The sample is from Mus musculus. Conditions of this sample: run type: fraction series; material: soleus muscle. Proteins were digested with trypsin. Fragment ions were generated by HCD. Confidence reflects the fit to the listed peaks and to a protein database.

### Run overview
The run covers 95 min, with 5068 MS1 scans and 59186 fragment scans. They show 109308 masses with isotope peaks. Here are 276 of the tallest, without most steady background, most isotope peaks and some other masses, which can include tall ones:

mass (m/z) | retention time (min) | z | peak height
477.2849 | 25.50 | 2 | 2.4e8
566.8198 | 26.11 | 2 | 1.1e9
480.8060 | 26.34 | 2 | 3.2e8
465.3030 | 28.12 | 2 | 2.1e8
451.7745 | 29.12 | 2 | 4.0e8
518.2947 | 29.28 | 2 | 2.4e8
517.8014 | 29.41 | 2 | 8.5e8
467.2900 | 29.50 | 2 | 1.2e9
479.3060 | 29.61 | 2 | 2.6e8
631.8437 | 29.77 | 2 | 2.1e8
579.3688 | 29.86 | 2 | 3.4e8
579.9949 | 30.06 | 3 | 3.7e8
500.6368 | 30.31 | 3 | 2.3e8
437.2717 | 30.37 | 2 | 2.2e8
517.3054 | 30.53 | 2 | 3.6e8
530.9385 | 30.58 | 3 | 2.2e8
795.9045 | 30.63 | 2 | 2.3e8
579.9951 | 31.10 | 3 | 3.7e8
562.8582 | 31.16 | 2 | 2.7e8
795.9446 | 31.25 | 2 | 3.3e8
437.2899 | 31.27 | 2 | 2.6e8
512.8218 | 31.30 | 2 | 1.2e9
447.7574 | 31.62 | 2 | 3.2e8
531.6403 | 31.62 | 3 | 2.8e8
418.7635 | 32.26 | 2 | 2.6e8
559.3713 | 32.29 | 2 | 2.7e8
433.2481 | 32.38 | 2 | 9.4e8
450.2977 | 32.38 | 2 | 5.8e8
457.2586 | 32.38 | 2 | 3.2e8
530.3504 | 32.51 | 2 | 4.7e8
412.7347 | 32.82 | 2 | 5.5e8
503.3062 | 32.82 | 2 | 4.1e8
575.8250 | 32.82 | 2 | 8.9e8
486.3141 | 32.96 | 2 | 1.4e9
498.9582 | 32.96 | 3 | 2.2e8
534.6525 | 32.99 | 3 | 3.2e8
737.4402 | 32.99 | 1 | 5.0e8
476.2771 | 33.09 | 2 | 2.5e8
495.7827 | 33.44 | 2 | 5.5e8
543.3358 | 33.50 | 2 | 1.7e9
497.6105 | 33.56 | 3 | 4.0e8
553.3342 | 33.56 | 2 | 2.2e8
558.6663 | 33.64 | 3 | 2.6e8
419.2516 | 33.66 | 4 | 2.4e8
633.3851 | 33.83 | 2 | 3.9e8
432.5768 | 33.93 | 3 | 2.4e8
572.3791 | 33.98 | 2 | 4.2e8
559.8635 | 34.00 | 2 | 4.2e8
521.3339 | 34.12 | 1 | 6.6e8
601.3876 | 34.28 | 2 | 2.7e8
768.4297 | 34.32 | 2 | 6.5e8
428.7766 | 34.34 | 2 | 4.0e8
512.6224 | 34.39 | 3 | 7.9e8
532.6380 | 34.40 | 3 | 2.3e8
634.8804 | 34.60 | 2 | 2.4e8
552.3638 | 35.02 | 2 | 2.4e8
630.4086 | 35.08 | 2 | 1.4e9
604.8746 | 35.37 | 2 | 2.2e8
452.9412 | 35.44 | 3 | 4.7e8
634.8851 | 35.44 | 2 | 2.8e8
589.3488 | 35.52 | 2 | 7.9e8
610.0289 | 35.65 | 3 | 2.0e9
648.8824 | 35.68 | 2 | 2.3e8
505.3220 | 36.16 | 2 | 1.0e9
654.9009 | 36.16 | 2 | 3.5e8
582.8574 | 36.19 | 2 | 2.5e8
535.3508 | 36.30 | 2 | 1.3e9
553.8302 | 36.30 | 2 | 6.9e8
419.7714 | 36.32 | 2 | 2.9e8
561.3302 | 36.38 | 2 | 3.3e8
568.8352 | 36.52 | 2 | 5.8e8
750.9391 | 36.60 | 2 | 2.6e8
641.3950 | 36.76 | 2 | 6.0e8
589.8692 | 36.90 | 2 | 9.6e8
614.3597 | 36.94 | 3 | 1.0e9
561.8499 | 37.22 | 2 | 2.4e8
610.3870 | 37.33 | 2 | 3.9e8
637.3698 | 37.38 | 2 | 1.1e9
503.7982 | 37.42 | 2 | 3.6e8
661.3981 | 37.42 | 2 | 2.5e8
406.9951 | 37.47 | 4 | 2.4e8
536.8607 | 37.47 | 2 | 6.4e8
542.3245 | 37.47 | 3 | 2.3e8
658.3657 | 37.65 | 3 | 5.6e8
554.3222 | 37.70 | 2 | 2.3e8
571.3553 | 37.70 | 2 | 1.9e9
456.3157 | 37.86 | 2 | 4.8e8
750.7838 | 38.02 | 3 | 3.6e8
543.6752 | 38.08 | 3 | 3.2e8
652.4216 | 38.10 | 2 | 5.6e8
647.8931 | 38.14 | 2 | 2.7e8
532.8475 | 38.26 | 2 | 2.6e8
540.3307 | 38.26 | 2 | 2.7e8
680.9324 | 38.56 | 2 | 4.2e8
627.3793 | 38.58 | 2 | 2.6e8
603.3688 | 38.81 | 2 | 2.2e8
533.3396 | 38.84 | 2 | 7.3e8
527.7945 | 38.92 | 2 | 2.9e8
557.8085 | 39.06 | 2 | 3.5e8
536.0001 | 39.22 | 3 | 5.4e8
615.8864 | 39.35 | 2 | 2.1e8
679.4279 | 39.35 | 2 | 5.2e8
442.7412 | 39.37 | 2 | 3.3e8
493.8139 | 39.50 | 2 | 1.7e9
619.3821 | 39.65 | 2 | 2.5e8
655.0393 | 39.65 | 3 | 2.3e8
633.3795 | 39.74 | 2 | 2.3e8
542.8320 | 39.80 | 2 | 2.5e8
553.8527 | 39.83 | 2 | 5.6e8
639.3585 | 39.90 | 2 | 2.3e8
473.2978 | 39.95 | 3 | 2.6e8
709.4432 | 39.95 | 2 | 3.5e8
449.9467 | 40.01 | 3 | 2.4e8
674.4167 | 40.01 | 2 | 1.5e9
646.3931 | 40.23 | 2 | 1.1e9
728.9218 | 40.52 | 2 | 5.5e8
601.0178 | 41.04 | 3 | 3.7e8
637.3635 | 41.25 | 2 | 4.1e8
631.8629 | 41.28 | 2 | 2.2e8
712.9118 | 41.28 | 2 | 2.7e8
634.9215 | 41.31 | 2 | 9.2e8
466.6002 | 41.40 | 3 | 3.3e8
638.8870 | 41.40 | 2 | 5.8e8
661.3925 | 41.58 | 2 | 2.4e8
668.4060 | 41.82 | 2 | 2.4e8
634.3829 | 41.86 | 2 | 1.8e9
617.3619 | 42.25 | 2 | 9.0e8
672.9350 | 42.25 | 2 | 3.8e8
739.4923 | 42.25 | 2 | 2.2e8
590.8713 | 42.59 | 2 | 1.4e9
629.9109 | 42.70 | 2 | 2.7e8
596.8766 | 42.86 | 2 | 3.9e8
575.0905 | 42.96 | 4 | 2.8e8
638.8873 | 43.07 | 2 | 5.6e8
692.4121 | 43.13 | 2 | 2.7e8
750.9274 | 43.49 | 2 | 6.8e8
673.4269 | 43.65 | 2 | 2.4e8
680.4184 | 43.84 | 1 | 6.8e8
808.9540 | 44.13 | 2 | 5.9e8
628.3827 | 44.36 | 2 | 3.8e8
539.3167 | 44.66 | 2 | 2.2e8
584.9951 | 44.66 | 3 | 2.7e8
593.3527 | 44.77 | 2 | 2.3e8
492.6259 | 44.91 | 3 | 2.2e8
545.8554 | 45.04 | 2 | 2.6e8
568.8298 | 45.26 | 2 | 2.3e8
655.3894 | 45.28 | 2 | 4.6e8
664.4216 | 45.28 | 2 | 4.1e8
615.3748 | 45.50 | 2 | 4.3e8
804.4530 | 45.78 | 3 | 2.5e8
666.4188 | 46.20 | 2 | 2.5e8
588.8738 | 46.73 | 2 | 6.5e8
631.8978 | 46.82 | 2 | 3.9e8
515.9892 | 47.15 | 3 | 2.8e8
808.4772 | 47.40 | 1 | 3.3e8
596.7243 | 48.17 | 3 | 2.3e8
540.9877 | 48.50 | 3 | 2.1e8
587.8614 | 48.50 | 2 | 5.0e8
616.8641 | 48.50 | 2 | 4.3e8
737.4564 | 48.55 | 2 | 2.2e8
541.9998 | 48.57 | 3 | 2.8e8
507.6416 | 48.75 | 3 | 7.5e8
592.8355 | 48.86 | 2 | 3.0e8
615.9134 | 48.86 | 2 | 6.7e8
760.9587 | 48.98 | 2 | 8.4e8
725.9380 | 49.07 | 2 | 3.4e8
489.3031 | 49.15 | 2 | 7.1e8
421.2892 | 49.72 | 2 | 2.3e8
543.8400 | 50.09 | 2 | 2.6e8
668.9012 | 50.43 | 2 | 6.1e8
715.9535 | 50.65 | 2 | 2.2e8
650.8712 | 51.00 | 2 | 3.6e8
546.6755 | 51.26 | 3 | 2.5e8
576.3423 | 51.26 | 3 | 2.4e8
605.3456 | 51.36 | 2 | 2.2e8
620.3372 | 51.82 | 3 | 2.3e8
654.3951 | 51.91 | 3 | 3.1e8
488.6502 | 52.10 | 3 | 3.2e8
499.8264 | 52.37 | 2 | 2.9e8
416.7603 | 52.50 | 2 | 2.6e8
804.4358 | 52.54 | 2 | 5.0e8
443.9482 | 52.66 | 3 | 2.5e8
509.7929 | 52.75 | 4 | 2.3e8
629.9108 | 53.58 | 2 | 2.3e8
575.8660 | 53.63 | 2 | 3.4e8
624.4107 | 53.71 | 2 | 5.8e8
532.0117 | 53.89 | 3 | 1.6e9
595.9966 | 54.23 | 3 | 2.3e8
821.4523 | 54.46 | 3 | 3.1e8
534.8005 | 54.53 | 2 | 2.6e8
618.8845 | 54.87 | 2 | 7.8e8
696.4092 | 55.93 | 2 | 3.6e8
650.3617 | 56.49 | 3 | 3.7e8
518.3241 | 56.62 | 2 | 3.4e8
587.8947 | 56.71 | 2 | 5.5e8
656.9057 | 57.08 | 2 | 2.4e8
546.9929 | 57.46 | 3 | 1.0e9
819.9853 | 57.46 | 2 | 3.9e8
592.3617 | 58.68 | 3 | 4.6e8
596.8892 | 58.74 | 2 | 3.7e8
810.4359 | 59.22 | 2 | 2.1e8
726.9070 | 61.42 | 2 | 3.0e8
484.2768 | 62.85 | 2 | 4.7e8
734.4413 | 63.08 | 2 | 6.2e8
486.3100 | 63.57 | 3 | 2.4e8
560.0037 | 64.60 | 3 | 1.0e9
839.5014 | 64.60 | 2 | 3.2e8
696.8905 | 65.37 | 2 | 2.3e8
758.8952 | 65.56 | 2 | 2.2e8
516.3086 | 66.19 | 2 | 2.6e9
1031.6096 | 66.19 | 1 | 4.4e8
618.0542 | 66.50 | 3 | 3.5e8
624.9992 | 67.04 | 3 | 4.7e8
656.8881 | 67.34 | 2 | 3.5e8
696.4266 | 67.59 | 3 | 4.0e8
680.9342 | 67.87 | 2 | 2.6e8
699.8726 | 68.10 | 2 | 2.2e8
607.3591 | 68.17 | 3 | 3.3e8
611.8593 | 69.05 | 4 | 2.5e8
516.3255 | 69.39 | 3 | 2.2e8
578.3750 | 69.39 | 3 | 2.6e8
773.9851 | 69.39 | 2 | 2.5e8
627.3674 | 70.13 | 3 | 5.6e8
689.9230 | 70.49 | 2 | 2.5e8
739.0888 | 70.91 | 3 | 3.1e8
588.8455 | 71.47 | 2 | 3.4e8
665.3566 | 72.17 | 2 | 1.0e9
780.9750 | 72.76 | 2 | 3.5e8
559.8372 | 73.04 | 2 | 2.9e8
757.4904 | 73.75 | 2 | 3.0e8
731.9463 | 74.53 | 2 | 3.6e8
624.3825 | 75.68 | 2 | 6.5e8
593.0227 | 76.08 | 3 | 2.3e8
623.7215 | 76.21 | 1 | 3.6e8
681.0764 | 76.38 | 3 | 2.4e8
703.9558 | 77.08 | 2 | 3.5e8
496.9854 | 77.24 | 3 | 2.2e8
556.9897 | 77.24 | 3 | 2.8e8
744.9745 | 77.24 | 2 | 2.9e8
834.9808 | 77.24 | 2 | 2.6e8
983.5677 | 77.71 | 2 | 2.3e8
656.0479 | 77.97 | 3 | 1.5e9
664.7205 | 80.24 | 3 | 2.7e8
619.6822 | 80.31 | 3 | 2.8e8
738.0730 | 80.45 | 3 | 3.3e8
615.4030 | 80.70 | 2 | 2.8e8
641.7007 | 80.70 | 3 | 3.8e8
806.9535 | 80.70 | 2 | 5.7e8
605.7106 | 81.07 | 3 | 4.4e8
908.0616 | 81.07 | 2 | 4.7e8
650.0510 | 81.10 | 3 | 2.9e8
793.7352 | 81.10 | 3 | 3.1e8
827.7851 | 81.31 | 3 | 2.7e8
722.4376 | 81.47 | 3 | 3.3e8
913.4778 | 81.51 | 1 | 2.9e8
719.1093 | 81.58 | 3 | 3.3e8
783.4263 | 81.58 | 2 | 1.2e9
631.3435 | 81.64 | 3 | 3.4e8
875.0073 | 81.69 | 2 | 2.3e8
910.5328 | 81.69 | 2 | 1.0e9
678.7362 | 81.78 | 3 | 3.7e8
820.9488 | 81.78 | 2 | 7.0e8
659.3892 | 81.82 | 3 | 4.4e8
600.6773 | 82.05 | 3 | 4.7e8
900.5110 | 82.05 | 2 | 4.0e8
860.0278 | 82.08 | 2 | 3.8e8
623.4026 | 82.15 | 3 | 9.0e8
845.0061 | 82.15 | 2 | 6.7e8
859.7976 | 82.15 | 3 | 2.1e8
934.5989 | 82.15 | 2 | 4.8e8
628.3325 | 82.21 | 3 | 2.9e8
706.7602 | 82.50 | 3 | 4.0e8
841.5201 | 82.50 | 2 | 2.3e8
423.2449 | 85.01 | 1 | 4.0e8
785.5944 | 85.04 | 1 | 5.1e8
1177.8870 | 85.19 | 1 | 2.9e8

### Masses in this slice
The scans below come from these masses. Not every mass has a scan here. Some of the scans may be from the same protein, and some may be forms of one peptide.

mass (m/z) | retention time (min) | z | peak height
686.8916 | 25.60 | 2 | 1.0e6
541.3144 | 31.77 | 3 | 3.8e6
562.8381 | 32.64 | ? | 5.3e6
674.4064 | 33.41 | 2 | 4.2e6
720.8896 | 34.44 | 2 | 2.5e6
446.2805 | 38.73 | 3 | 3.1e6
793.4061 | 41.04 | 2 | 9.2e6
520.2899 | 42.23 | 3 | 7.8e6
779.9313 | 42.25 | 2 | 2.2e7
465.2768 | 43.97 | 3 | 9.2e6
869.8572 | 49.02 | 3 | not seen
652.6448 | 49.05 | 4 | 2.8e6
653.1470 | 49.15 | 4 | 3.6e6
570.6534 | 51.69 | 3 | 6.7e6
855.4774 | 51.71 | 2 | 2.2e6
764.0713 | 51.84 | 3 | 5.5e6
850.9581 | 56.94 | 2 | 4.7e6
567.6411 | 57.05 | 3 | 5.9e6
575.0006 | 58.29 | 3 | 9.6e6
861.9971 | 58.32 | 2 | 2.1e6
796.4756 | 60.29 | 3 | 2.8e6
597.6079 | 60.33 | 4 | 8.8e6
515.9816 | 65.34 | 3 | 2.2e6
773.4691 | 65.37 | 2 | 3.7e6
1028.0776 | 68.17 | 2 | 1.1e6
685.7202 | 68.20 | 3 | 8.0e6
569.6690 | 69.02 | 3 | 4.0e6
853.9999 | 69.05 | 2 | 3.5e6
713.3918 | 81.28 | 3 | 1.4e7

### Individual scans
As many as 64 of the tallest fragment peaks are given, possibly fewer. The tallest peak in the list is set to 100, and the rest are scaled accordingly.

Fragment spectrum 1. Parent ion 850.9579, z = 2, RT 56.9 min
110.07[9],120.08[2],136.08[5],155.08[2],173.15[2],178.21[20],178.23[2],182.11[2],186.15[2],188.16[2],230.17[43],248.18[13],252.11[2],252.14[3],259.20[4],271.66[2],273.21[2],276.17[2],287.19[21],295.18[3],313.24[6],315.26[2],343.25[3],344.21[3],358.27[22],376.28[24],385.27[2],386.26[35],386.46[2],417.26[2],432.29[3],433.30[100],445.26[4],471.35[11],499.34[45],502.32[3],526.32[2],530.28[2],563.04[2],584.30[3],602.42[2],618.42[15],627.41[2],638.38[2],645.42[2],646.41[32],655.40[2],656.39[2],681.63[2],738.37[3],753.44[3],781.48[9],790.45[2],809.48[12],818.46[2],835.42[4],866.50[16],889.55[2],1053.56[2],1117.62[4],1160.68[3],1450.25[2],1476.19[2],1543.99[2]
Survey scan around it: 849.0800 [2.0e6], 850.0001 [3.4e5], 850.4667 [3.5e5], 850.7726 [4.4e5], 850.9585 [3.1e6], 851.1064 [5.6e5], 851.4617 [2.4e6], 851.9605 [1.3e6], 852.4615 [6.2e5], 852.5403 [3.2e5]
Suggested sequence: [TMT6plex]-GVLFYGPPGC[Trioxidation]GK[TMT6plex] [0.90]
Marked peaks:
120.08,imm. F
136.08,imm. Y
155.08,internal-GP
230.17,whole tag
252.14,internal-GPP
259.20,a1+
287.19,b1+
358.27,a2+
376.28,y1+
386.26,b2+
433.30,y2+
471.35,a3+
499.34,b3+
584.30,y3+
618.42,a4+
646.41,b4+
738.37,y5+
781.48,a5+
809.48,b5+
835.42,y6+
866.50,b6+
1117.62,b9+

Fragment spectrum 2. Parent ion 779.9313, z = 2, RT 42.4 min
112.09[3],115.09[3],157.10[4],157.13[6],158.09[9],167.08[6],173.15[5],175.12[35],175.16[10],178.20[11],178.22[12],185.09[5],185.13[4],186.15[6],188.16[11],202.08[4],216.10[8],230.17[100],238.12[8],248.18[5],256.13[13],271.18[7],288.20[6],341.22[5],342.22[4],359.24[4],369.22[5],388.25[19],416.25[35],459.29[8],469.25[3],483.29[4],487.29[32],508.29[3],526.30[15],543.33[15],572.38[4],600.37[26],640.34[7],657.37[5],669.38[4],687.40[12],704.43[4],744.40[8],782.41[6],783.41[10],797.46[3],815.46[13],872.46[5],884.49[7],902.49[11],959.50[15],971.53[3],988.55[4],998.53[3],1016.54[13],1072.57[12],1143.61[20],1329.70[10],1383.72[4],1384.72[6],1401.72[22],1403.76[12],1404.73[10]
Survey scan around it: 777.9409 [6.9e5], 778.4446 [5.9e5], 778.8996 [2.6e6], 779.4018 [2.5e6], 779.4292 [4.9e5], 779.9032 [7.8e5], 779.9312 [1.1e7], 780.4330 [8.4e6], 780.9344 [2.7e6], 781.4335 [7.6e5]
Suggested sequence: [TMT6plex]-WALSQSNPSALR [0.99]
Marked peaks:
112.09,imm. R-NH3
157.10,internal-PS-CO
157.13,internal-AL-CO
158.09,y1-NH3+
167.08,internal-PS-H2O
175.12,y1+
185.09,internal-PS
185.13,internal-AL
202.08,internal-SN
216.10,internal-SQ
230.17,whole tag
238.12,internal-PSA-H2O
256.13,internal-PSA
271.18,y2-NH3+
288.20,y2+
342.22,y3-NH3+
359.24,y3+
369.22,internal-PSAL
388.25,a1+
416.25,b1+
459.29,a2+
487.29,b2+
526.30,y5-NH3+
543.33,y5+
572.38,a3+
600.37,b3+
640.34,y6-NH3+
657.37,y6+
687.40,b4+
744.40,y7+
797.46,b5-H2O+
815.46,b5+
872.46,y8+
884.49,b6-H2O+
902.49,b6+
959.50,y9+
998.53,b7-H2O+
1016.54,b7+
1072.57,y10+
1143.61,y11+

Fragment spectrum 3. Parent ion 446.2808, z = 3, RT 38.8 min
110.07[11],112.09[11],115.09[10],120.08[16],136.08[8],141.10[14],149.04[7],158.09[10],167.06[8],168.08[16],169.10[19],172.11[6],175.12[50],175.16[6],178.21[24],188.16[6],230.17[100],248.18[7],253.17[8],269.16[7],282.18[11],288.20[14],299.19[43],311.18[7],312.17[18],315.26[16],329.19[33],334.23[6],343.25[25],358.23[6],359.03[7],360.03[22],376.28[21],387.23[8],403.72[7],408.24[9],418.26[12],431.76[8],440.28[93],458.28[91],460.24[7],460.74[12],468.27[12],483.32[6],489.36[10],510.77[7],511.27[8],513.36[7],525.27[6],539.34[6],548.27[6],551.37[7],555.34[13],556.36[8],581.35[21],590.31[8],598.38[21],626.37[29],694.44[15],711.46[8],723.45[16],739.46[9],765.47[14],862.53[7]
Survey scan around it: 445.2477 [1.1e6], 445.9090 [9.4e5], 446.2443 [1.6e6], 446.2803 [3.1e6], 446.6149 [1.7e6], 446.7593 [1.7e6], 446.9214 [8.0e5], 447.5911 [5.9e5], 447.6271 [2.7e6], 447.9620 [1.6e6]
Suggested sequence: [TMT6plex]-IDPAILRPGR [0.50]; else [TMT6plex]-LDPALLRPGR [0.35]; else [TMT6plex]-LDPALIRPGR [0.15]
These differ only by I and L, which have the same mass.
Marked peaks, assuming the first:
112.09,imm. R-NH3
141.10,internal-PA-CO
158.09,y1-NH3+
169.10,internal-PA
175.12,y1+
230.17,whole tag
282.18,internal-PAI
311.18,y3-H2O+
312.17,y3-NH3+
315.26,a1+
329.19,y3+
343.25,b1+
431.76,y8-NH3++
440.28,y8++
458.28,b2+
468.27,y4-NH3+
551.37,internal-PAILR
555.34,b3+
581.35,y5-NH3+
598.38,y5+
626.37,b4+
694.44,y6-NH3+
711.46,y6+
739.46,b5+
765.47,y7-NH3+
862.53,y8-NH3+

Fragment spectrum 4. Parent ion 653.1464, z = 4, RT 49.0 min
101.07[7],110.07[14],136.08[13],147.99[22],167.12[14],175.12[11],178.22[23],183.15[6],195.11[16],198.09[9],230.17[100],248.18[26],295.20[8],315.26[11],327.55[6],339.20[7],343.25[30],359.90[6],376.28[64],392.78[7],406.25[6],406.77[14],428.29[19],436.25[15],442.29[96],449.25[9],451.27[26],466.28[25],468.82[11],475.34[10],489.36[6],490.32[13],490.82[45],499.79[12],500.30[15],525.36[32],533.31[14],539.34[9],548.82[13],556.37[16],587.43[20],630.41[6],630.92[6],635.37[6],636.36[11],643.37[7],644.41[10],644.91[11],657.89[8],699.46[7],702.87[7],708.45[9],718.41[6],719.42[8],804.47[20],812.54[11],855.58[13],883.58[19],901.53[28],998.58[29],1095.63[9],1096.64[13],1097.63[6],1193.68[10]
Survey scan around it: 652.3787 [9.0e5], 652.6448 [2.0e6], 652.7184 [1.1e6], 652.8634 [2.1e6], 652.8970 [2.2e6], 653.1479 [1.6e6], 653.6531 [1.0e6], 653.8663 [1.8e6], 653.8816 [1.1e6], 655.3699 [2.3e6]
Suggested sequence: [TMT6plex]-K[TMT6plex]PQAPPPLQPPPPPLQPPPR at M+2 [0.99]
Marked peaks:
101.07,imm. Q
175.12,y1+
230.17,whole tag
339.20,internal-PLQ
406.77,b3++
436.25,internal-PPLQ
442.29,b4++
449.25,y4-NH3+
451.27,y8++
466.28,y4+
490.82,b5++
499.79,y9++
500.30,y9++ iso1
533.31,internal-PPPLQ
539.34,b6++
587.43,b1+
644.41,b8++
708.45,b9++
804.47,y7+
812.54,b3+
855.58,a4+
883.58,b4+
901.53,y8+
998.58,y9+
1095.63,y10+
1096.64,y10+ iso1

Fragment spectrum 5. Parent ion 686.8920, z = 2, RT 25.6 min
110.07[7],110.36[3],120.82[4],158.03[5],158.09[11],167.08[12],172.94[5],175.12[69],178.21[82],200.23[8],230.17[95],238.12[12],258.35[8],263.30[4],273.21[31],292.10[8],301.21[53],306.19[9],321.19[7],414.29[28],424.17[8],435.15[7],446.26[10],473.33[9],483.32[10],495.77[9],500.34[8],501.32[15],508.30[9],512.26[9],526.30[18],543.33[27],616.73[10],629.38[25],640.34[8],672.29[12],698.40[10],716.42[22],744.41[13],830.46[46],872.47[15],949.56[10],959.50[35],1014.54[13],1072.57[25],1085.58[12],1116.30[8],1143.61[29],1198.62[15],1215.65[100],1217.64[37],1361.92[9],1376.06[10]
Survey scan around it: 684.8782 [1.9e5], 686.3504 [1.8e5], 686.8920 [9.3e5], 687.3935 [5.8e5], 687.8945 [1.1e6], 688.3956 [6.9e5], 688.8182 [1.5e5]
Compared with scan 2, the neutral mass is about 186.08 Da lighter. Shared peaks include scan 2's y1+, y5+, y7+, y8+, y9+ and y10+. Shifted by that mass: scan 2's b2+ to 301.21 (b1+ here), b3+ to 414.29 (b2+ here), b4+ to 501.32 (b3+ here), b5+ to 629.38 (b4+ here), b6+ to 716.42 (b5+ here).
Suggested sequence: [TMT6plex]-ALSQSNPSALR [0.99]
Marked peaks:
158.09,y1-NH3+
175.12,y1+
230.17,whole tag
273.21,a1+
301.21,b1+
414.29,b2+
446.26,y4+
473.33,a3+
483.32,b3-H2O+
501.32,b3+
526.30,y5-NH3+
543.33,y5+
629.38,b4+
640.34,y6-NH3+
698.40,b5-H2O+
716.42,b5+
744.41,y7+
830.46,b6+
872.47,y8+
959.50,y9+
1014.54,b8+
1072.57,y10+
1085.58,b9+

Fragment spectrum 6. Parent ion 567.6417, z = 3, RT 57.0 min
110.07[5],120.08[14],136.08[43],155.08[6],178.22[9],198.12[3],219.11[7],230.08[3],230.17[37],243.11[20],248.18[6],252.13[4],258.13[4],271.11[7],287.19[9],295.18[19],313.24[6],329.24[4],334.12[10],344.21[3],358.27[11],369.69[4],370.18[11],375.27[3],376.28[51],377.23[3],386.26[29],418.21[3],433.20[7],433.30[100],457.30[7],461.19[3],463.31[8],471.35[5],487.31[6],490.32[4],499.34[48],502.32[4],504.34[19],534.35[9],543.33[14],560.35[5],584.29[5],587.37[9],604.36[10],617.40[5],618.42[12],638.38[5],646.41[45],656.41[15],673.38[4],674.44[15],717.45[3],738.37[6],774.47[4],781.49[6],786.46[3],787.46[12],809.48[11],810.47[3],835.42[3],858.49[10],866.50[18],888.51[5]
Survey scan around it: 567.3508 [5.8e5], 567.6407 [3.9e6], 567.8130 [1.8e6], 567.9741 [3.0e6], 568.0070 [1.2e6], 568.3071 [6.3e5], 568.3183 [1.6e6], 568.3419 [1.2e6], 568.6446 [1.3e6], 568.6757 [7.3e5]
The same neutral mass as scan 1, at another charge and at about the same time. The peaks in common include scan 1's b4+, b5+, b6+, y1+, y2+, y3+, y5+ and y6+.
Suggested sequence: [TMT6plex]-GVLFYGPPGC[Trioxidation]GK[TMT6plex] [0.90]
Marked peaks:
120.08,imm. F
136.08,imm. Y
155.08,internal-GP
230.17,whole tag
252.13,internal-GPP
287.19,b1+
358.27,a2+
369.69,y5++
376.28,y1+
386.26,b2+
418.21,y6++
433.30,y2+
471.35,a3+
499.34,b3+
584.29,y3+
618.42,a4+
646.41,b4+
738.37,y5+
781.49,a5+
809.48,b5+
835.42,y6+
866.50,b6+

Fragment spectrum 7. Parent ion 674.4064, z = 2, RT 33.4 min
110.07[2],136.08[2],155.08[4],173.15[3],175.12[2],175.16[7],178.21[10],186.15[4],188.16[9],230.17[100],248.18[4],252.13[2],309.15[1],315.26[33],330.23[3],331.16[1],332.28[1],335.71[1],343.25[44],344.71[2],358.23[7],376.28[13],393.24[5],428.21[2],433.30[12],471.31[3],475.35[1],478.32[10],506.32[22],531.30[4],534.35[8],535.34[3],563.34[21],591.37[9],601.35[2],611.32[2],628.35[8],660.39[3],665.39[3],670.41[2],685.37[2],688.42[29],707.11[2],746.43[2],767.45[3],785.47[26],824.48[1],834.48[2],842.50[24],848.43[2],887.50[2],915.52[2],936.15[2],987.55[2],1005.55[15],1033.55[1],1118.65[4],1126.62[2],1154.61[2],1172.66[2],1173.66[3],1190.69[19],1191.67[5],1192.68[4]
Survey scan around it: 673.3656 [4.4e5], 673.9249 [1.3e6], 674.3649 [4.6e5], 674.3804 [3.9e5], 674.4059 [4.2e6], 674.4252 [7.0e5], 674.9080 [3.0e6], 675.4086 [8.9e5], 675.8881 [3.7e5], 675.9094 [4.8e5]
Suggested sequence: [TMT6plex]-LYGPPGTGK[TMT6plex] [0.99]
Marked peaks:
136.08,imm. Y
155.08,internal-GP
230.17,whole tag
252.13,internal-GPP
309.15,internal-GPPG
315.26,a1+
335.71,y5-H2O++
343.25,b1+
344.71,y5++
376.28,y1+
393.24,y6++
433.30,y2+
478.32,a2+
506.32,b2+
534.35,y3+
535.34,a3+
563.34,b3+
591.37,y4+
660.39,b4+
670.41,y5-H2O+
688.42,y5+
785.47,y6+
824.48,y7-H2O+
842.50,y7+
915.52,b7+
987.55,y8-H2O+
1005.55,y8+

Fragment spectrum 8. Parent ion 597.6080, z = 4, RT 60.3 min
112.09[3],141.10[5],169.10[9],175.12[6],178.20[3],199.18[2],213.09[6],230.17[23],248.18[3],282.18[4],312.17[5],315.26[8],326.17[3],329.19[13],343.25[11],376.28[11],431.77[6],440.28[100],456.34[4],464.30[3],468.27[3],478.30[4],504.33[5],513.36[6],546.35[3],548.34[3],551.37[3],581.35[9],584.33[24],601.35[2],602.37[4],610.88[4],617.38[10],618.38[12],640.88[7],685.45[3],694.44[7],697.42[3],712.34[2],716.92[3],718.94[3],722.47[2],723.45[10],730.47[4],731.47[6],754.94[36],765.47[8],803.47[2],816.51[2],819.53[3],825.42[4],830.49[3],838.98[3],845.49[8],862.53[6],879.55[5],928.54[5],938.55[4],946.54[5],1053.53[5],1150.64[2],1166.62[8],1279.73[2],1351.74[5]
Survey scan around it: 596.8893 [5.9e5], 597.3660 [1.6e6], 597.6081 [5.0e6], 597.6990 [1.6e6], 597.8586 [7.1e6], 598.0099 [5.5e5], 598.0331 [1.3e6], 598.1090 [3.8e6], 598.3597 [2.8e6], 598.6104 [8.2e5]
Suggested sequence: [TMT6plex]-IIGATNRPDIIDPAILRPGR [0.99]
Marked peaks:
112.09,imm. R-NH3
141.10,internal-PA-CO
169.10,internal-PA
175.12,y1+
213.09,internal-PD
230.17,whole tag
282.18,internal-PAI
312.17,y3-NH3+
315.26,a1+
326.17,internal-PDI
329.19,y3+
343.25,b1+
431.77,y8-NH3++
440.28,y8++
456.34,b2+
468.27,y4-NH3+
478.30,b7++
513.36,b3+
551.37,internal-PAILR
581.35,y5-NH3+
602.37,y11-NH3++
610.88,y11++
640.88,b10++
685.45,b5+
694.44,y6-NH3+
697.42,b11++
716.92,y13++
754.94,b12++
765.47,y7-NH3+
803.47,b13++
838.98,b14++
862.53,y8-NH3+
879.55,y8+
938.55,b7-NH3+
1150.64,b9-NH3+

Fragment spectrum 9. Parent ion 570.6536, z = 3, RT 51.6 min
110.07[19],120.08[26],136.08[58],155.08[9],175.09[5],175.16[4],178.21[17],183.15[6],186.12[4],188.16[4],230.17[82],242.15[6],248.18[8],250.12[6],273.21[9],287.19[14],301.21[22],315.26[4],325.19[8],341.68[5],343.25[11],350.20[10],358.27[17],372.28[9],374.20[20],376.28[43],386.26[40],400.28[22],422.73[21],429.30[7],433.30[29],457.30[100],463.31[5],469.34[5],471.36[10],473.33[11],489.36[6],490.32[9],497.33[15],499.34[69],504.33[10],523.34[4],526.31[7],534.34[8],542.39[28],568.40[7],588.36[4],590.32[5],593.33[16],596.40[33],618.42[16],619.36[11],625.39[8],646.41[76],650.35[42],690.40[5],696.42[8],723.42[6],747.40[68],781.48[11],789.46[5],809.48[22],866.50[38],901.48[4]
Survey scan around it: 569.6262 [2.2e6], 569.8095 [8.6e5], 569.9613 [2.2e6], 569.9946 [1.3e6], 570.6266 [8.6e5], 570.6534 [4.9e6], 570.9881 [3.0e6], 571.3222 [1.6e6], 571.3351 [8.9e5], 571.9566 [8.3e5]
Relative to scan 6, the neutral mass is about 9.04 Da heavier. The peaks in common include scan 6's b1+, b2+, b3+, b4+, b5+, b6+, y1+ and y2+. Moved by the same mass, divided by the ion's charge: scan 6's y3+ to 593.33, y5+ to 747.40, y5++ to 374.20, y6++ to 422.73.
Suggested sequence: [TMT6plex]-GVLFYGPPGC[Carbamidomethyl]GK[TMT6plex] [0.99]
Marked peaks:
120.08,imm. F
136.08,imm. Y
155.08,internal-GP
230.17,whole tag
287.19,b1+
358.27,a2+
374.20,y5++
376.28,y1+
386.26,b2+
422.73,y6++
433.30,y2+
499.34,b3+
593.33,y3+
618.42,a4+
646.41,b4+
650.35,y4+
747.40,y5+
781.48,a5+
809.48,b5+
866.50,b6+
901.48,y7+

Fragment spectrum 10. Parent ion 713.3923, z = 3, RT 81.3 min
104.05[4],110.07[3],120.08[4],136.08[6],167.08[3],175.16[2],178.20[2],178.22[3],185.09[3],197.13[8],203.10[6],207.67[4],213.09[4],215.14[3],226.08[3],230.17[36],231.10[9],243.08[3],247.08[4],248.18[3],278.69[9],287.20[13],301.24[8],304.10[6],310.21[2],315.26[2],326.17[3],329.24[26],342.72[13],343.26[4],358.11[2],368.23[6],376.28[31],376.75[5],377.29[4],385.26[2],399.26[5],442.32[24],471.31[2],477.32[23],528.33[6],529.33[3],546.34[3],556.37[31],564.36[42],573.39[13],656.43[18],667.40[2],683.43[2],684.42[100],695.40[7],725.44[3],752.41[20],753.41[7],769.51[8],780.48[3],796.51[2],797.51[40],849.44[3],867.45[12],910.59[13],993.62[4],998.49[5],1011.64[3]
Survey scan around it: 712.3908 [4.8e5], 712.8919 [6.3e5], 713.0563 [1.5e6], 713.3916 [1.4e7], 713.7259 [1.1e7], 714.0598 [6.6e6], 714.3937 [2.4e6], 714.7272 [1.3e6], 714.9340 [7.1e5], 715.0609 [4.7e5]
Suggested sequence: [TMT6plex]-VINQILTEMDGMSTK[TMT6plex] [0.99]
Marked peaks:
104.05,imm. M
197.13,internal-LT-H2O
203.10,internal-TE-CO
213.09,internal-TE-H2O
215.14,internal-LT
230.17,whole tag
231.10,internal-TE
247.08,internal-MD
301.24,a1+
304.10,internal-MDG
329.24,b1+
376.28,y1+
442.32,b2+
477.32,y2+
546.34,y3-H2O+
556.37,b3+
564.36,y3+
656.43,a4+
667.40,b4-NH3+
684.42,b4+
695.40,y4+
752.41,y5+
769.51,a5+
780.48,b5-NH3+
797.51,b5+
849.44,y6-H2O+
867.45,y6+
910.59,b6+
993.62,b7-H2O+
998.49,y7+
1011.64,b7+

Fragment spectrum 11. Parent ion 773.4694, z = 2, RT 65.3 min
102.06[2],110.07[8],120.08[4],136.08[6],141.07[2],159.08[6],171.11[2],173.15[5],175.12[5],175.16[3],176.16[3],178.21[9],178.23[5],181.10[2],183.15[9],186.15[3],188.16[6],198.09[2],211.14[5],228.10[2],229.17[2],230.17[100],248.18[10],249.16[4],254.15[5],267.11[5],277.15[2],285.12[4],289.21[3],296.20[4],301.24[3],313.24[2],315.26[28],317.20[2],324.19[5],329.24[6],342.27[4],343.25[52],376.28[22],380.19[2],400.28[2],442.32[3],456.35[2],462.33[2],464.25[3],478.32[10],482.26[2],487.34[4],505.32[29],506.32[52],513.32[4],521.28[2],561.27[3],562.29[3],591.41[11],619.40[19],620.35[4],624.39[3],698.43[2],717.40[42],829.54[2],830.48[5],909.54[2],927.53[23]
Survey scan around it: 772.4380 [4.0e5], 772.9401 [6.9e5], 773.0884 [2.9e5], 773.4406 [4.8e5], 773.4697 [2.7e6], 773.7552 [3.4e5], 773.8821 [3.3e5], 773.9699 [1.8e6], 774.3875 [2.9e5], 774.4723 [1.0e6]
Suggested sequence: [TMT6plex]-IYIPLPDEK[TMT6plex] [0.99]
Marked peaks:
102.06,imm. E
136.08,imm. Y
183.15,internal-IP-CO
211.14,internal-IP
230.17,whole tag
249.16,internal-YI-CO
277.15,internal-YI
315.26,a1+
343.25,b1+
376.28,y1+
478.32,a2+
505.32,y2+
506.32,b2+
591.41,a3+
619.40,b3+
717.40,y4+
829.54,b5+
830.48,y5+
927.53,y6+

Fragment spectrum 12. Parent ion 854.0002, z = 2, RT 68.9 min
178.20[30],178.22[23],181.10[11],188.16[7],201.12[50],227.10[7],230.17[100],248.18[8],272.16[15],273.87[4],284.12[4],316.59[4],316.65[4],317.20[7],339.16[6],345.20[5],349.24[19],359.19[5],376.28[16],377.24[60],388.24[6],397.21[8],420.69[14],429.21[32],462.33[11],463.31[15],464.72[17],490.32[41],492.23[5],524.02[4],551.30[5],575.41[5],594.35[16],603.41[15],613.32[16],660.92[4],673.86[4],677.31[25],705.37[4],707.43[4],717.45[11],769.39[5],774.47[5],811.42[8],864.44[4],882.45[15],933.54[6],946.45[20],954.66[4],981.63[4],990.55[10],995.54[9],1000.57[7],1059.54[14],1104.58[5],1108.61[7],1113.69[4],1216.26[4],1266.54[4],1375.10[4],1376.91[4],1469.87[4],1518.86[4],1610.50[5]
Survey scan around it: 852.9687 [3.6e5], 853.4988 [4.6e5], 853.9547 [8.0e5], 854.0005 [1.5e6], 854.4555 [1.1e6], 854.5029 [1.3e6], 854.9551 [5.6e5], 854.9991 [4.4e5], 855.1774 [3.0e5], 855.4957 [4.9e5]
Suggested sequence: [TMT6plex]-FLINGPEIMSK[TMT6plex] [0.99]
Marked peaks:
230.17,whole tag
284.12,internal-GPE
349.24,a1+
376.28,y1+
377.24,b1+
397.21,internal-GPEI
462.33,a2+
463.31,y2+
490.32,b2+
575.41,a3+
594.35,y3+
603.41,b3+
707.43,y4+
717.45,b4+
774.47,b5+
933.54,y6+
990.55,y7+
1000.57,b7+
1104.58,y8+

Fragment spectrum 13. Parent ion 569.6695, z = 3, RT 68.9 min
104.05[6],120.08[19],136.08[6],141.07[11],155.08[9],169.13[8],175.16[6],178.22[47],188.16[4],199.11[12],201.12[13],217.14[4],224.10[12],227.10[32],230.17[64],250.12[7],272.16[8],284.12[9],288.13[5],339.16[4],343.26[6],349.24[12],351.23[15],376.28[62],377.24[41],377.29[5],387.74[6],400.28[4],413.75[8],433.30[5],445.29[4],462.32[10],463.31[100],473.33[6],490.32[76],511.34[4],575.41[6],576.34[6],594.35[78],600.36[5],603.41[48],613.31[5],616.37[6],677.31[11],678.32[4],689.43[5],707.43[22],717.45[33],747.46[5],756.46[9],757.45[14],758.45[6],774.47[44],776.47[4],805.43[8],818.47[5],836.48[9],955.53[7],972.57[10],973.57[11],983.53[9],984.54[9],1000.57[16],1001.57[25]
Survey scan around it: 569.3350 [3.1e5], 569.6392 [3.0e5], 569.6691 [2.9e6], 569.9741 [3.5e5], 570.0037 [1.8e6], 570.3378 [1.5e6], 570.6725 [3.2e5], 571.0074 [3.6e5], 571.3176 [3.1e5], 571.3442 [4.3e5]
Same neutral mass as scan 12, at another charge and at about the same time. Recurring here: scan 12's b3+, b4+, b5+, b7+, y1+, y2+, y3+ and y4+.
Suggested sequence: [TMT6plex]-FLINGPEIMSK[TMT6plex] [0.99]
Marked peaks:
104.05,imm. M
120.08,imm. F
155.08,internal-GP
199.11,internal-PE-CO
227.10,internal-PE
230.17,whole tag
284.12,internal-GPE
349.24,a1+
376.28,y1+
377.24,b1+
445.29,y2-H2O+
462.32,a2+
463.31,y2+
490.32,b2+
575.41,a3+
576.34,y3-H2O+
594.35,y3+
603.41,b3+
689.43,y4-H2O+
707.43,y4+
717.45,b4+
756.46,b5-H2O+
757.45,b5-NH3+
774.47,b5+
818.47,y5-H2O+
836.48,y5+
972.57,a7+
973.57,a7+ iso1
1000.57,b7+

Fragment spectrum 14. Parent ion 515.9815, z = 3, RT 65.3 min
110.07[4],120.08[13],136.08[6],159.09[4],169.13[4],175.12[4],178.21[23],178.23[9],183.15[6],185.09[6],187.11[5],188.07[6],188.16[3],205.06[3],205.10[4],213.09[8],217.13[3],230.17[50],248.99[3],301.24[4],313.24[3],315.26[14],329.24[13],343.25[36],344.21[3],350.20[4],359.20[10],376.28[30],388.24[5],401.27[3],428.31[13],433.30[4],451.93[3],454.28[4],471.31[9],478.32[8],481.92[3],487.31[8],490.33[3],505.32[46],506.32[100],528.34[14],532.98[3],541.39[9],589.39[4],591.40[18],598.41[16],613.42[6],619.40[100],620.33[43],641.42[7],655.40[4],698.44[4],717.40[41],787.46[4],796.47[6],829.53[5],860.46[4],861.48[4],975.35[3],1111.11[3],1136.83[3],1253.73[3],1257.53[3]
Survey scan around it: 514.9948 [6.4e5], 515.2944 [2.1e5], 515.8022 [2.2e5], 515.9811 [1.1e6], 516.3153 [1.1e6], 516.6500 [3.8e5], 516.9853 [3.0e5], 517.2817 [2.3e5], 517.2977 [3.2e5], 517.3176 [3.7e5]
Same neutral mass as scan 11, at another charge and at about the same time. Shared peaks include that scan's b1+, b2+, b3+, b5+, y1+, y2+ and y4+.
Suggested sequence: [TMT6plex]-IYIPLPDEK[TMT6plex] [0.99]
Marked peaks:
136.08,imm. Y
185.09,internal-PD-CO
213.09,internal-PD
230.17,whole tag
315.26,a1+
343.25,b1+
350.20,y4-H2O++
359.20,y4++
376.28,y1+
478.32,a2+
487.31,y2-H2O+
505.32,y2+
506.32,b2+
591.40,a3+
619.40,b3+
698.44,b4-H2O+
717.40,y4+
829.53,b5+

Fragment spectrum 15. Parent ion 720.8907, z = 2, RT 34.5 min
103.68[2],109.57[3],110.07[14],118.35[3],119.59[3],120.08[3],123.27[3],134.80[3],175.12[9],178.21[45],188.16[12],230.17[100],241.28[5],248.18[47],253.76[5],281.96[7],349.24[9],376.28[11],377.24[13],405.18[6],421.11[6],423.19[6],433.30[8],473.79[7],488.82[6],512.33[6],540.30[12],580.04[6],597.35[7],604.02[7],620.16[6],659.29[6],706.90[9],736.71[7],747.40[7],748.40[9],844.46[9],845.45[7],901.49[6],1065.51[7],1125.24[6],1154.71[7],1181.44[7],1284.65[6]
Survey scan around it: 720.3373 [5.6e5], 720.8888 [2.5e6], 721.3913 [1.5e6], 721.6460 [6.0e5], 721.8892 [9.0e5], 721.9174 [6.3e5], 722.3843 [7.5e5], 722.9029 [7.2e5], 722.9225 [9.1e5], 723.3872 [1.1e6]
Against scan 9, the neutral mass is about 269.17 Da lighter. Recurring here: scan 9's y1+, y2+ and y5+. Shifted by that mass: that scan's b4+ to 377.24 (b1+ here), b5+ to 540.30 (b2+ here).
Suggested sequence: [TMT6plex]-FYGPPGC[Carbamidomethyl]GK[TMT6plex] [0.99]
Marked peaks:
120.08,imm. F
230.17,whole tag
349.24,a1+
376.28,y1+
377.24,b1+
433.30,y2+
540.30,b2+
747.40,y5+
844.46,y6+
1065.51,b8+

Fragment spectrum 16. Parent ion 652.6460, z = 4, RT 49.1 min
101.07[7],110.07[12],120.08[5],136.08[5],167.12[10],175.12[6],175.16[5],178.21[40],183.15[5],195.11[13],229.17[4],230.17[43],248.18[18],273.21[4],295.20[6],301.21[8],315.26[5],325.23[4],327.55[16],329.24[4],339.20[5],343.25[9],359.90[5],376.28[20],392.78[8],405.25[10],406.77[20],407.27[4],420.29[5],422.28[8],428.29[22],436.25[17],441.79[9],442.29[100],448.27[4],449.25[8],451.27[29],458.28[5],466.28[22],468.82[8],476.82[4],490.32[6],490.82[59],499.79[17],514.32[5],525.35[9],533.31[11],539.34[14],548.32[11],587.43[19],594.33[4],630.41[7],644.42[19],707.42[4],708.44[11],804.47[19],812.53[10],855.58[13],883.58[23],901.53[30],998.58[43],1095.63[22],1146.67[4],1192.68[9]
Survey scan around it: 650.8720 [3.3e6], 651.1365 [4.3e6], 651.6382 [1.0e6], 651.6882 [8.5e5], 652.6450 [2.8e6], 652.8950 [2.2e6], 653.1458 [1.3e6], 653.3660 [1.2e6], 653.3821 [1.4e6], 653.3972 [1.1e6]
Suggested sequence: [TMT6plex]-K[TMT6plex]PQAPPPLQPPPPPLQPPPR [0.99]
Marked peaks:
101.07,imm. Q
167.12,internal-PP-CO
175.12,y1+
195.11,internal-PP
230.17,whole tag
339.20,internal-PLQ
405.25,internal-PPPL
406.77,b3++
436.25,internal-PPLQ
442.29,b4++
449.25,y4-NH3+
451.27,y8++
466.28,y4+
490.82,b5++
499.79,y9++
533.31,internal-PPPLQ
539.34,b6++
548.32,y10++
587.43,b1+
594.33,y5+
644.42,b8++
707.42,y6+
708.44,b9++
804.47,y7+
812.53,b3+
855.58,a4+
883.58,b4+
901.53,y8+
998.58,y9+
1095.63,y10+
1192.68,y11+

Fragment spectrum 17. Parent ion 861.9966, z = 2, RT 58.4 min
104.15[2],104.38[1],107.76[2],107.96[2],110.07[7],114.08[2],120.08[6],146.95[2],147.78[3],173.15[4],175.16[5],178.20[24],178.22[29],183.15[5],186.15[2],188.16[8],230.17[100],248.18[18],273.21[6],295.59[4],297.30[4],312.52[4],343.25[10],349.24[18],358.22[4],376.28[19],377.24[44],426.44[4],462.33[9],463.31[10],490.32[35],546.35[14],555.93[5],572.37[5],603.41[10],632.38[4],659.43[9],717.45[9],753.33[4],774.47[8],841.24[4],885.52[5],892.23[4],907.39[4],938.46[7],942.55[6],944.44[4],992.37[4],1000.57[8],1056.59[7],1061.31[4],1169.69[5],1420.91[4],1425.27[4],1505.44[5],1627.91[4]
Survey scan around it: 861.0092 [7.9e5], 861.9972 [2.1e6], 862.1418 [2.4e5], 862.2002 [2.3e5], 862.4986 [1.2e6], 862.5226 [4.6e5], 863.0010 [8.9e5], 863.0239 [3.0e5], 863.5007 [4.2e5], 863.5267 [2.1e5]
Relative to scan 13, this peptide measures about 15.99 Da heavier. Shared peaks include scan 13's b1+, b2+, b3+, b4+, b5+, b7+, y1+ and y2+.
Suggested sequence: [TMT6plex]-FLINGPEIM[Oxidation]SK[TMT6plex] [0.99]
Marked peaks:
120.08,imm. F
230.17,whole tag
349.24,a1+
376.28,y1+
377.24,b1+
462.33,a2+
463.31,y2+
490.32,b2+
546.35,y3-CH4SO+
603.41,b3+
659.43,y4-CH4SO+
717.45,b4+
774.47,b5+
885.52,y6-CH4SO+
942.55,y7-CH4SO+
1000.57,b7+
1056.59,y8-CH4SO+

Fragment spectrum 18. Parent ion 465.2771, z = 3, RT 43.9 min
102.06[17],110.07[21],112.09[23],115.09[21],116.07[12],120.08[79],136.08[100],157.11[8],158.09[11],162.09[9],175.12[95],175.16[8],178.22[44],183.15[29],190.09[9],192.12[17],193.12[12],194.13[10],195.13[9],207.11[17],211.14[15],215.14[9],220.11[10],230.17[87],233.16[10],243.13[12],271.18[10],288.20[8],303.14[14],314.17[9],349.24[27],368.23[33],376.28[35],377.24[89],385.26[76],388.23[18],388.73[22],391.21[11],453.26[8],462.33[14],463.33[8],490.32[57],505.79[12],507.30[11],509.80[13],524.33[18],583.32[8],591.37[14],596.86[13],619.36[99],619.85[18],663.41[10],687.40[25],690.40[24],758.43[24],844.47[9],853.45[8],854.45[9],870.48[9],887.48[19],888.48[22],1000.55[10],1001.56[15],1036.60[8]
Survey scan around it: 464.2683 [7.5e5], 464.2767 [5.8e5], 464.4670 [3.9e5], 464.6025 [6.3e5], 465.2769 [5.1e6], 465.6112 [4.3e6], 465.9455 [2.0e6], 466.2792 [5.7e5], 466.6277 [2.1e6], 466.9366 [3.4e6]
Suggested sequence: [TMT6plex]-FLEAYRPIR [0.99]
Marked peaks:
102.06,imm. E
112.09,imm. R-NH3
120.08,imm. F
136.08,imm. Y
157.11,y1-H2O+
158.09,y1-NH3+
175.12,y1+
183.15,internal-PI-CO
211.14,internal-PI
215.14,internal-LE-CO
230.17,whole tag
243.13,internal-LE
271.18,y4++
288.20,y2+
314.17,internal-LEA
349.24,a1+
368.23,y3-NH3+
377.24,b1+
385.26,y3+
388.23,y6++
391.21,internal-AYR
462.33,a2+
490.32,b2+
524.33,y4-NH3+
591.37,a3+
619.36,b3+
687.40,y5-NH3+
690.40,b4+
758.43,y6-NH3+
853.45,b5+
887.48,y7-NH3+
1000.55,y8-NH3+

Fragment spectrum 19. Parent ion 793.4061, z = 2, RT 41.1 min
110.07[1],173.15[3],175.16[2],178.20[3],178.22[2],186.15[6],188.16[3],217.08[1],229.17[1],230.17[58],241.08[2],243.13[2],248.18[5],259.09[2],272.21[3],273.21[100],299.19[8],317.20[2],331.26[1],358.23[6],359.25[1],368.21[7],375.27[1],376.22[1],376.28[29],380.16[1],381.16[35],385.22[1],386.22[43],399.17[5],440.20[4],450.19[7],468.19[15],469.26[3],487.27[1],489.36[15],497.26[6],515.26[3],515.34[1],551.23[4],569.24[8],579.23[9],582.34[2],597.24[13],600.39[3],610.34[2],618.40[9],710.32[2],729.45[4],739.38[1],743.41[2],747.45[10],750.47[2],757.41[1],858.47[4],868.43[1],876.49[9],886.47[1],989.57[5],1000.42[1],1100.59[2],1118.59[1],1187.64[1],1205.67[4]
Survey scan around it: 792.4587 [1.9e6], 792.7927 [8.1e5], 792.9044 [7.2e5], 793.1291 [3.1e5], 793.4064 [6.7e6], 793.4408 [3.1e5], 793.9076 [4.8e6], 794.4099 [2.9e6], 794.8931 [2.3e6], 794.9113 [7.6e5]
Suggested sequence: [TMT6plex]-C[Trioxidation]SELEEELK[TMT6plex] [0.90]
Marked peaks:
230.17,whole tag
359.25,y1-NH3+
376.28,y1+
381.16,b1+
440.20,a2+
450.19,b2-H2O+
468.19,b2+
489.36,y2+
569.24,a3+
579.23,b3-H2O+
597.24,b3+
600.39,y3-H2O+
618.40,y3+
710.32,b4+
747.45,y4+
858.47,y5-H2O+
876.49,y5+
989.57,y6+
1187.64,y8-H2O+

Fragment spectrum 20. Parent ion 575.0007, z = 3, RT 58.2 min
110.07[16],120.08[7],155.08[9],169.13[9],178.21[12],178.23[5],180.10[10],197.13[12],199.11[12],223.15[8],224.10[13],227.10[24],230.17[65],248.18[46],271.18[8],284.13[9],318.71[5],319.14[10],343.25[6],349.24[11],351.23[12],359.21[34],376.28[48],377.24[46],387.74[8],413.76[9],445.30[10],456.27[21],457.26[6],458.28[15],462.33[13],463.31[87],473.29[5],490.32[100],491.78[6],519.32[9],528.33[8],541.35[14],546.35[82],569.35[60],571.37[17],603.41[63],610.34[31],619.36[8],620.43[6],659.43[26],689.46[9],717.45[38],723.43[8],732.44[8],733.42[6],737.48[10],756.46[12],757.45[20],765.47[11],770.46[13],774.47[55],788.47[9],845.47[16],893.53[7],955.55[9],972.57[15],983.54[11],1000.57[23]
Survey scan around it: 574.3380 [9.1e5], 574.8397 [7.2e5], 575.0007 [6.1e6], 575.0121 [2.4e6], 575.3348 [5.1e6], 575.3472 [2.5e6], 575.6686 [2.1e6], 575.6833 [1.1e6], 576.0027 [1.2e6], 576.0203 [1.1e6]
Same neutral mass as scan 17, at another charge and at about the same time. Recurring here: that scan's b1+, b2+, b3+, b4+, b5+, b7+, y1+ and y2+.
Suggested sequence: [TMT6plex]-FLINGPEIM[Oxidation]SK[TMT6plex] [0.99]
Marked peaks:
120.08,imm. F
155.08,internal-GP
199.11,internal-PE-CO
223.15,y2-H2O++
227.10,internal-PE
230.17,whole tag
284.13,internal-GPE
349.24,a1+
376.28,y1+
377.24,b1+
445.30,y2-H2O+
462.33,a2+
463.31,y2+
490.32,b2+
546.35,y3-CH4SO+
603.41,b3+
610.34,y3+
659.43,y4-CH4SO+
689.46,a4+
717.45,b4+
723.43,y4+
756.46,b5-H2O+
757.45,b5-NH3+
774.47,b5+
788.47,y5-CH4SO+
972.57,a7+
983.54,b7-NH3+
1000.57,b7+

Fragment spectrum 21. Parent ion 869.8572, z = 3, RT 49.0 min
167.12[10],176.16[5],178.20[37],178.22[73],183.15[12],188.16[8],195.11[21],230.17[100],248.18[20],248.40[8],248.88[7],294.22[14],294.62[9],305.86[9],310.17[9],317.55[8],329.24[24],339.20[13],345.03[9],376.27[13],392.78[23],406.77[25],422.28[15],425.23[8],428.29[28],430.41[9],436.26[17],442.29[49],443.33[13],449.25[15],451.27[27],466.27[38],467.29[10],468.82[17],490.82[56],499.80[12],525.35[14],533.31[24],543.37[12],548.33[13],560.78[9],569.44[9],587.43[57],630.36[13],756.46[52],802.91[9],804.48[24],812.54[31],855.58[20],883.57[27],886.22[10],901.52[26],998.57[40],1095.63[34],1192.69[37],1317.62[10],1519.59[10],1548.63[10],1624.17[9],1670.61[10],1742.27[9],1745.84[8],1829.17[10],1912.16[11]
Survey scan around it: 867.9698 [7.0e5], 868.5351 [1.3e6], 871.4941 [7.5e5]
Same neutral mass as scan 16, in a different charge state and at about the same time. Shared peaks include that scan's y7+, y8+, y8++, y9+, y9++, y10+, y10++ and y11+.
Suggested sequence: [TMT6plex]-K[TMT6plex]PQAPPPLQPPPPPLQPPPR [0.99]
Marked peaks:
230.17,whole tag
294.22,b1++
339.20,internal-PLQ
406.77,b3++
436.26,internal-PPLQ
442.29,b4++
449.25,y4-NH3+
451.27,y8++
466.27,y4+
490.82,b5++
499.80,y9++
533.31,internal-PPPLQ
548.33,y10++
587.43,b1+
630.36,internal-PPPLQP
804.48,y7+
812.54,b3+
855.58,a4+
883.57,b4+
901.52,y8+
998.57,y9+
1095.63,y10+
1192.69,y11+

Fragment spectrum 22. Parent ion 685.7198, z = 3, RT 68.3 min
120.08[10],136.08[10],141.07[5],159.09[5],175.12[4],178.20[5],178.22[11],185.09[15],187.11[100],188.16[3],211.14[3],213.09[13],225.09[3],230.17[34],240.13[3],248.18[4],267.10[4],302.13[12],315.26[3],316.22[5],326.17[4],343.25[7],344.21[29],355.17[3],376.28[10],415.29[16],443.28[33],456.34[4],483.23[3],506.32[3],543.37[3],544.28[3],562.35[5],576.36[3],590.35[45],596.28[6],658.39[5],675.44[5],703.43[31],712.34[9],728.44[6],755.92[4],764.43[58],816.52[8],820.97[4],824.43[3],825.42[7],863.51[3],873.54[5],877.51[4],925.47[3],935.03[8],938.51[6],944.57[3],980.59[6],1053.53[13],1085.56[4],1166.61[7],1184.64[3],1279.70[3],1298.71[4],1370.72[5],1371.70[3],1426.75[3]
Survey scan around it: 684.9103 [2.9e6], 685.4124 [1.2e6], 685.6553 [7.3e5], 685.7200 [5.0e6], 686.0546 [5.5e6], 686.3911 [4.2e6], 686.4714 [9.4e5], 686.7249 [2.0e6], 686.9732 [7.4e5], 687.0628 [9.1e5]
Suggested sequence: [TMT6plex]-NVFIIGATNRPDIIDPA [0.99]
Marked peaks:
120.08,imm. F
185.09,internal-PD-CO
187.11,y2+
213.09,internal-PD
230.17,whole tag
302.13,y3+
316.22,a1+
344.21,b1+
415.29,a2+
443.28,b2+
483.23,internal-NRPD
562.35,a3+
590.35,b3+
658.39,b10++
675.44,a4+
703.43,b4+
755.92,b12-NH3++
764.43,b12++
816.52,b5+
820.97,b13++
873.54,b6+
877.51,b14++
935.03,b15++
944.57,b7+

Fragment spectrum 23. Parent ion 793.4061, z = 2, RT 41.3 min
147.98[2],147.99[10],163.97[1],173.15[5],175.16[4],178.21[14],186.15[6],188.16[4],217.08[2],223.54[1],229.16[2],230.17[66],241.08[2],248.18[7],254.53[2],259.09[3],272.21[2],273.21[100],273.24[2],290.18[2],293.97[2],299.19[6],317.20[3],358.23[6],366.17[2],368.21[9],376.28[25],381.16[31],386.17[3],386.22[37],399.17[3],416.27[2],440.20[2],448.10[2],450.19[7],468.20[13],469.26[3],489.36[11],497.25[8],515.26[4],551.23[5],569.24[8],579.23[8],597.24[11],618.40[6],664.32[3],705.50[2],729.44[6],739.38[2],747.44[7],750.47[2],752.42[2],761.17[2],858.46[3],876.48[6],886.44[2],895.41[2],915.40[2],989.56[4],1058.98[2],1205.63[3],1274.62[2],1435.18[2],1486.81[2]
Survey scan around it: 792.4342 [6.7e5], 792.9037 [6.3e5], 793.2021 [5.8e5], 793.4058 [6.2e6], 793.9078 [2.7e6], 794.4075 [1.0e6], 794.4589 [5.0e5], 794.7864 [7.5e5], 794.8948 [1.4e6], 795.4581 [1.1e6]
The same precursor as scan 19 and at about the same time. Shared peaks include scan 19's b2+, b3+, y1+, y2+, y3+, y4+, y5+ and y6+.
Suggested sequence: [TMT6plex]-C[Trioxidation]SELEEELK[TMT6plex] [0.90]
Marked peaks:
230.17,whole tag
376.28,y1+
381.16,b1+
440.20,a2+
450.19,b2-H2O+
468.20,b2+
489.36,y2+
569.24,a3+
579.23,b3-H2O+
597.24,b3+
618.40,y3+
729.44,y4-H2O+
747.44,y4+
858.46,y5-H2O+
876.48,y5+
989.56,y6+
1205.63,y8+

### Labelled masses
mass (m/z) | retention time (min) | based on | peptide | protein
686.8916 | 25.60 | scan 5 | [TMT6plex]-ALSQSNPSALR | Vcp
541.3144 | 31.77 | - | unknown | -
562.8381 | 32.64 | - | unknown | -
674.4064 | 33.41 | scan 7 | [TMT6plex]-LYGPPGTGK[TMT6plex] | Vcp (or a close relative)
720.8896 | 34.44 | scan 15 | [TMT6plex]-FYGPPGC[Carbamidomethyl]GK[TMT6plex] | Vcp
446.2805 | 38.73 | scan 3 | [TMT6plex]-IDPAILRPGR (I or L uncertain) | Vcp (or a close relative)
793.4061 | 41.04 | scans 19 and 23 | [TMT6plex]-C[Trioxidation]SELEEELK[TMT6plex] | Tpm3
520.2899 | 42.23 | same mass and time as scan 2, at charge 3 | [TMT6plex]-WALSQSNPSALR | Vcp
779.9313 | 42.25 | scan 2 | [TMT6plex]-WALSQSNPSALR | Vcp
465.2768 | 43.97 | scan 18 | [TMT6plex]-FLEAYRPIR | Vcp
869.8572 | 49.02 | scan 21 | [TMT6plex]-K[TMT6plex]PQAPPPLQPPPPPLQPPPR | Jsrp1
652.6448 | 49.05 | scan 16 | [TMT6plex]-K[TMT6plex]PQAPPPLQPPPPPLQPPPR | Jsrp1
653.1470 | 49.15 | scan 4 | [TMT6plex]-K[TMT6plex]PQAPPPLQPPPPPLQPPPR at M+2 | Jsrp1
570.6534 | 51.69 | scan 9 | [TMT6plex]-GVLFYGPPGC[Carbamidomethyl]GK[TMT6plex] | Vcp
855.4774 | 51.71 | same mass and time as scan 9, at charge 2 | [TMT6plex]-GVLFYGPPGC[Carbamidomethyl]GK[TMT6plex] | Vcp
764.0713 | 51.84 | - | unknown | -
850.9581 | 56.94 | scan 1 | [TMT6plex]-GVLFYGPPGC[Trioxidation]GK[TMT6plex] | Vcp
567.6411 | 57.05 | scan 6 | [TMT6plex]-GVLFYGPPGC[Trioxidation]GK[TMT6plex] | Vcp
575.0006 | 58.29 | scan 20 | [TMT6plex]-FLINGPEIM[Oxidation]SK[TMT6plex] | Vcp
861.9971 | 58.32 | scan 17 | [TMT6plex]-FLINGPEIM[Oxidation]SK[TMT6plex] | Vcp
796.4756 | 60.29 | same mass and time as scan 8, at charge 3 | [TMT6plex]-IIGATNRPDIIDPAILRPGR | Vcp
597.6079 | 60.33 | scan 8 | [TMT6plex]-IIGATNRPDIIDPAILRPGR | Vcp
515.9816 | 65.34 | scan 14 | [TMT6plex]-IYIPLPDEK[TMT6plex] | Vcp
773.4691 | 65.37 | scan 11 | [TMT6plex]-IYIPLPDEK[TMT6plex] | Vcp
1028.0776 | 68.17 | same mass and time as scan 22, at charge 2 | [TMT6plex]-NVFIIGATNRPDIIDPA | Vcp
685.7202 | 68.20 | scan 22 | [TMT6plex]-NVFIIGATNRPDIIDPA | Vcp
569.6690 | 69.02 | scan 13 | [TMT6plex]-FLINGPEIMSK[TMT6plex] | Vcp
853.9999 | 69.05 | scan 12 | [TMT6plex]-FLINGPEIMSK[TMT6plex] | Vcp
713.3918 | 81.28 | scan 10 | [TMT6plex]-VINQILTEMDGMSTK[TMT6plex] | Vcp

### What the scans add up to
- Scans 1, 2, 3, 5, 6, 7, 8, 9, 10, 11, 12, 13, 14, 15, 17, 18, 20 and 22: 12 peptides of Transitional endoplasmic reticulum ATPase (Vcp, Q01853). These scans cover residues 139-147, 243-251, 267-277, 454-465, 513-524, 600-614, 616-638 and 643-651 of its 806 residues. 2 of the peptides could also come from a close relative.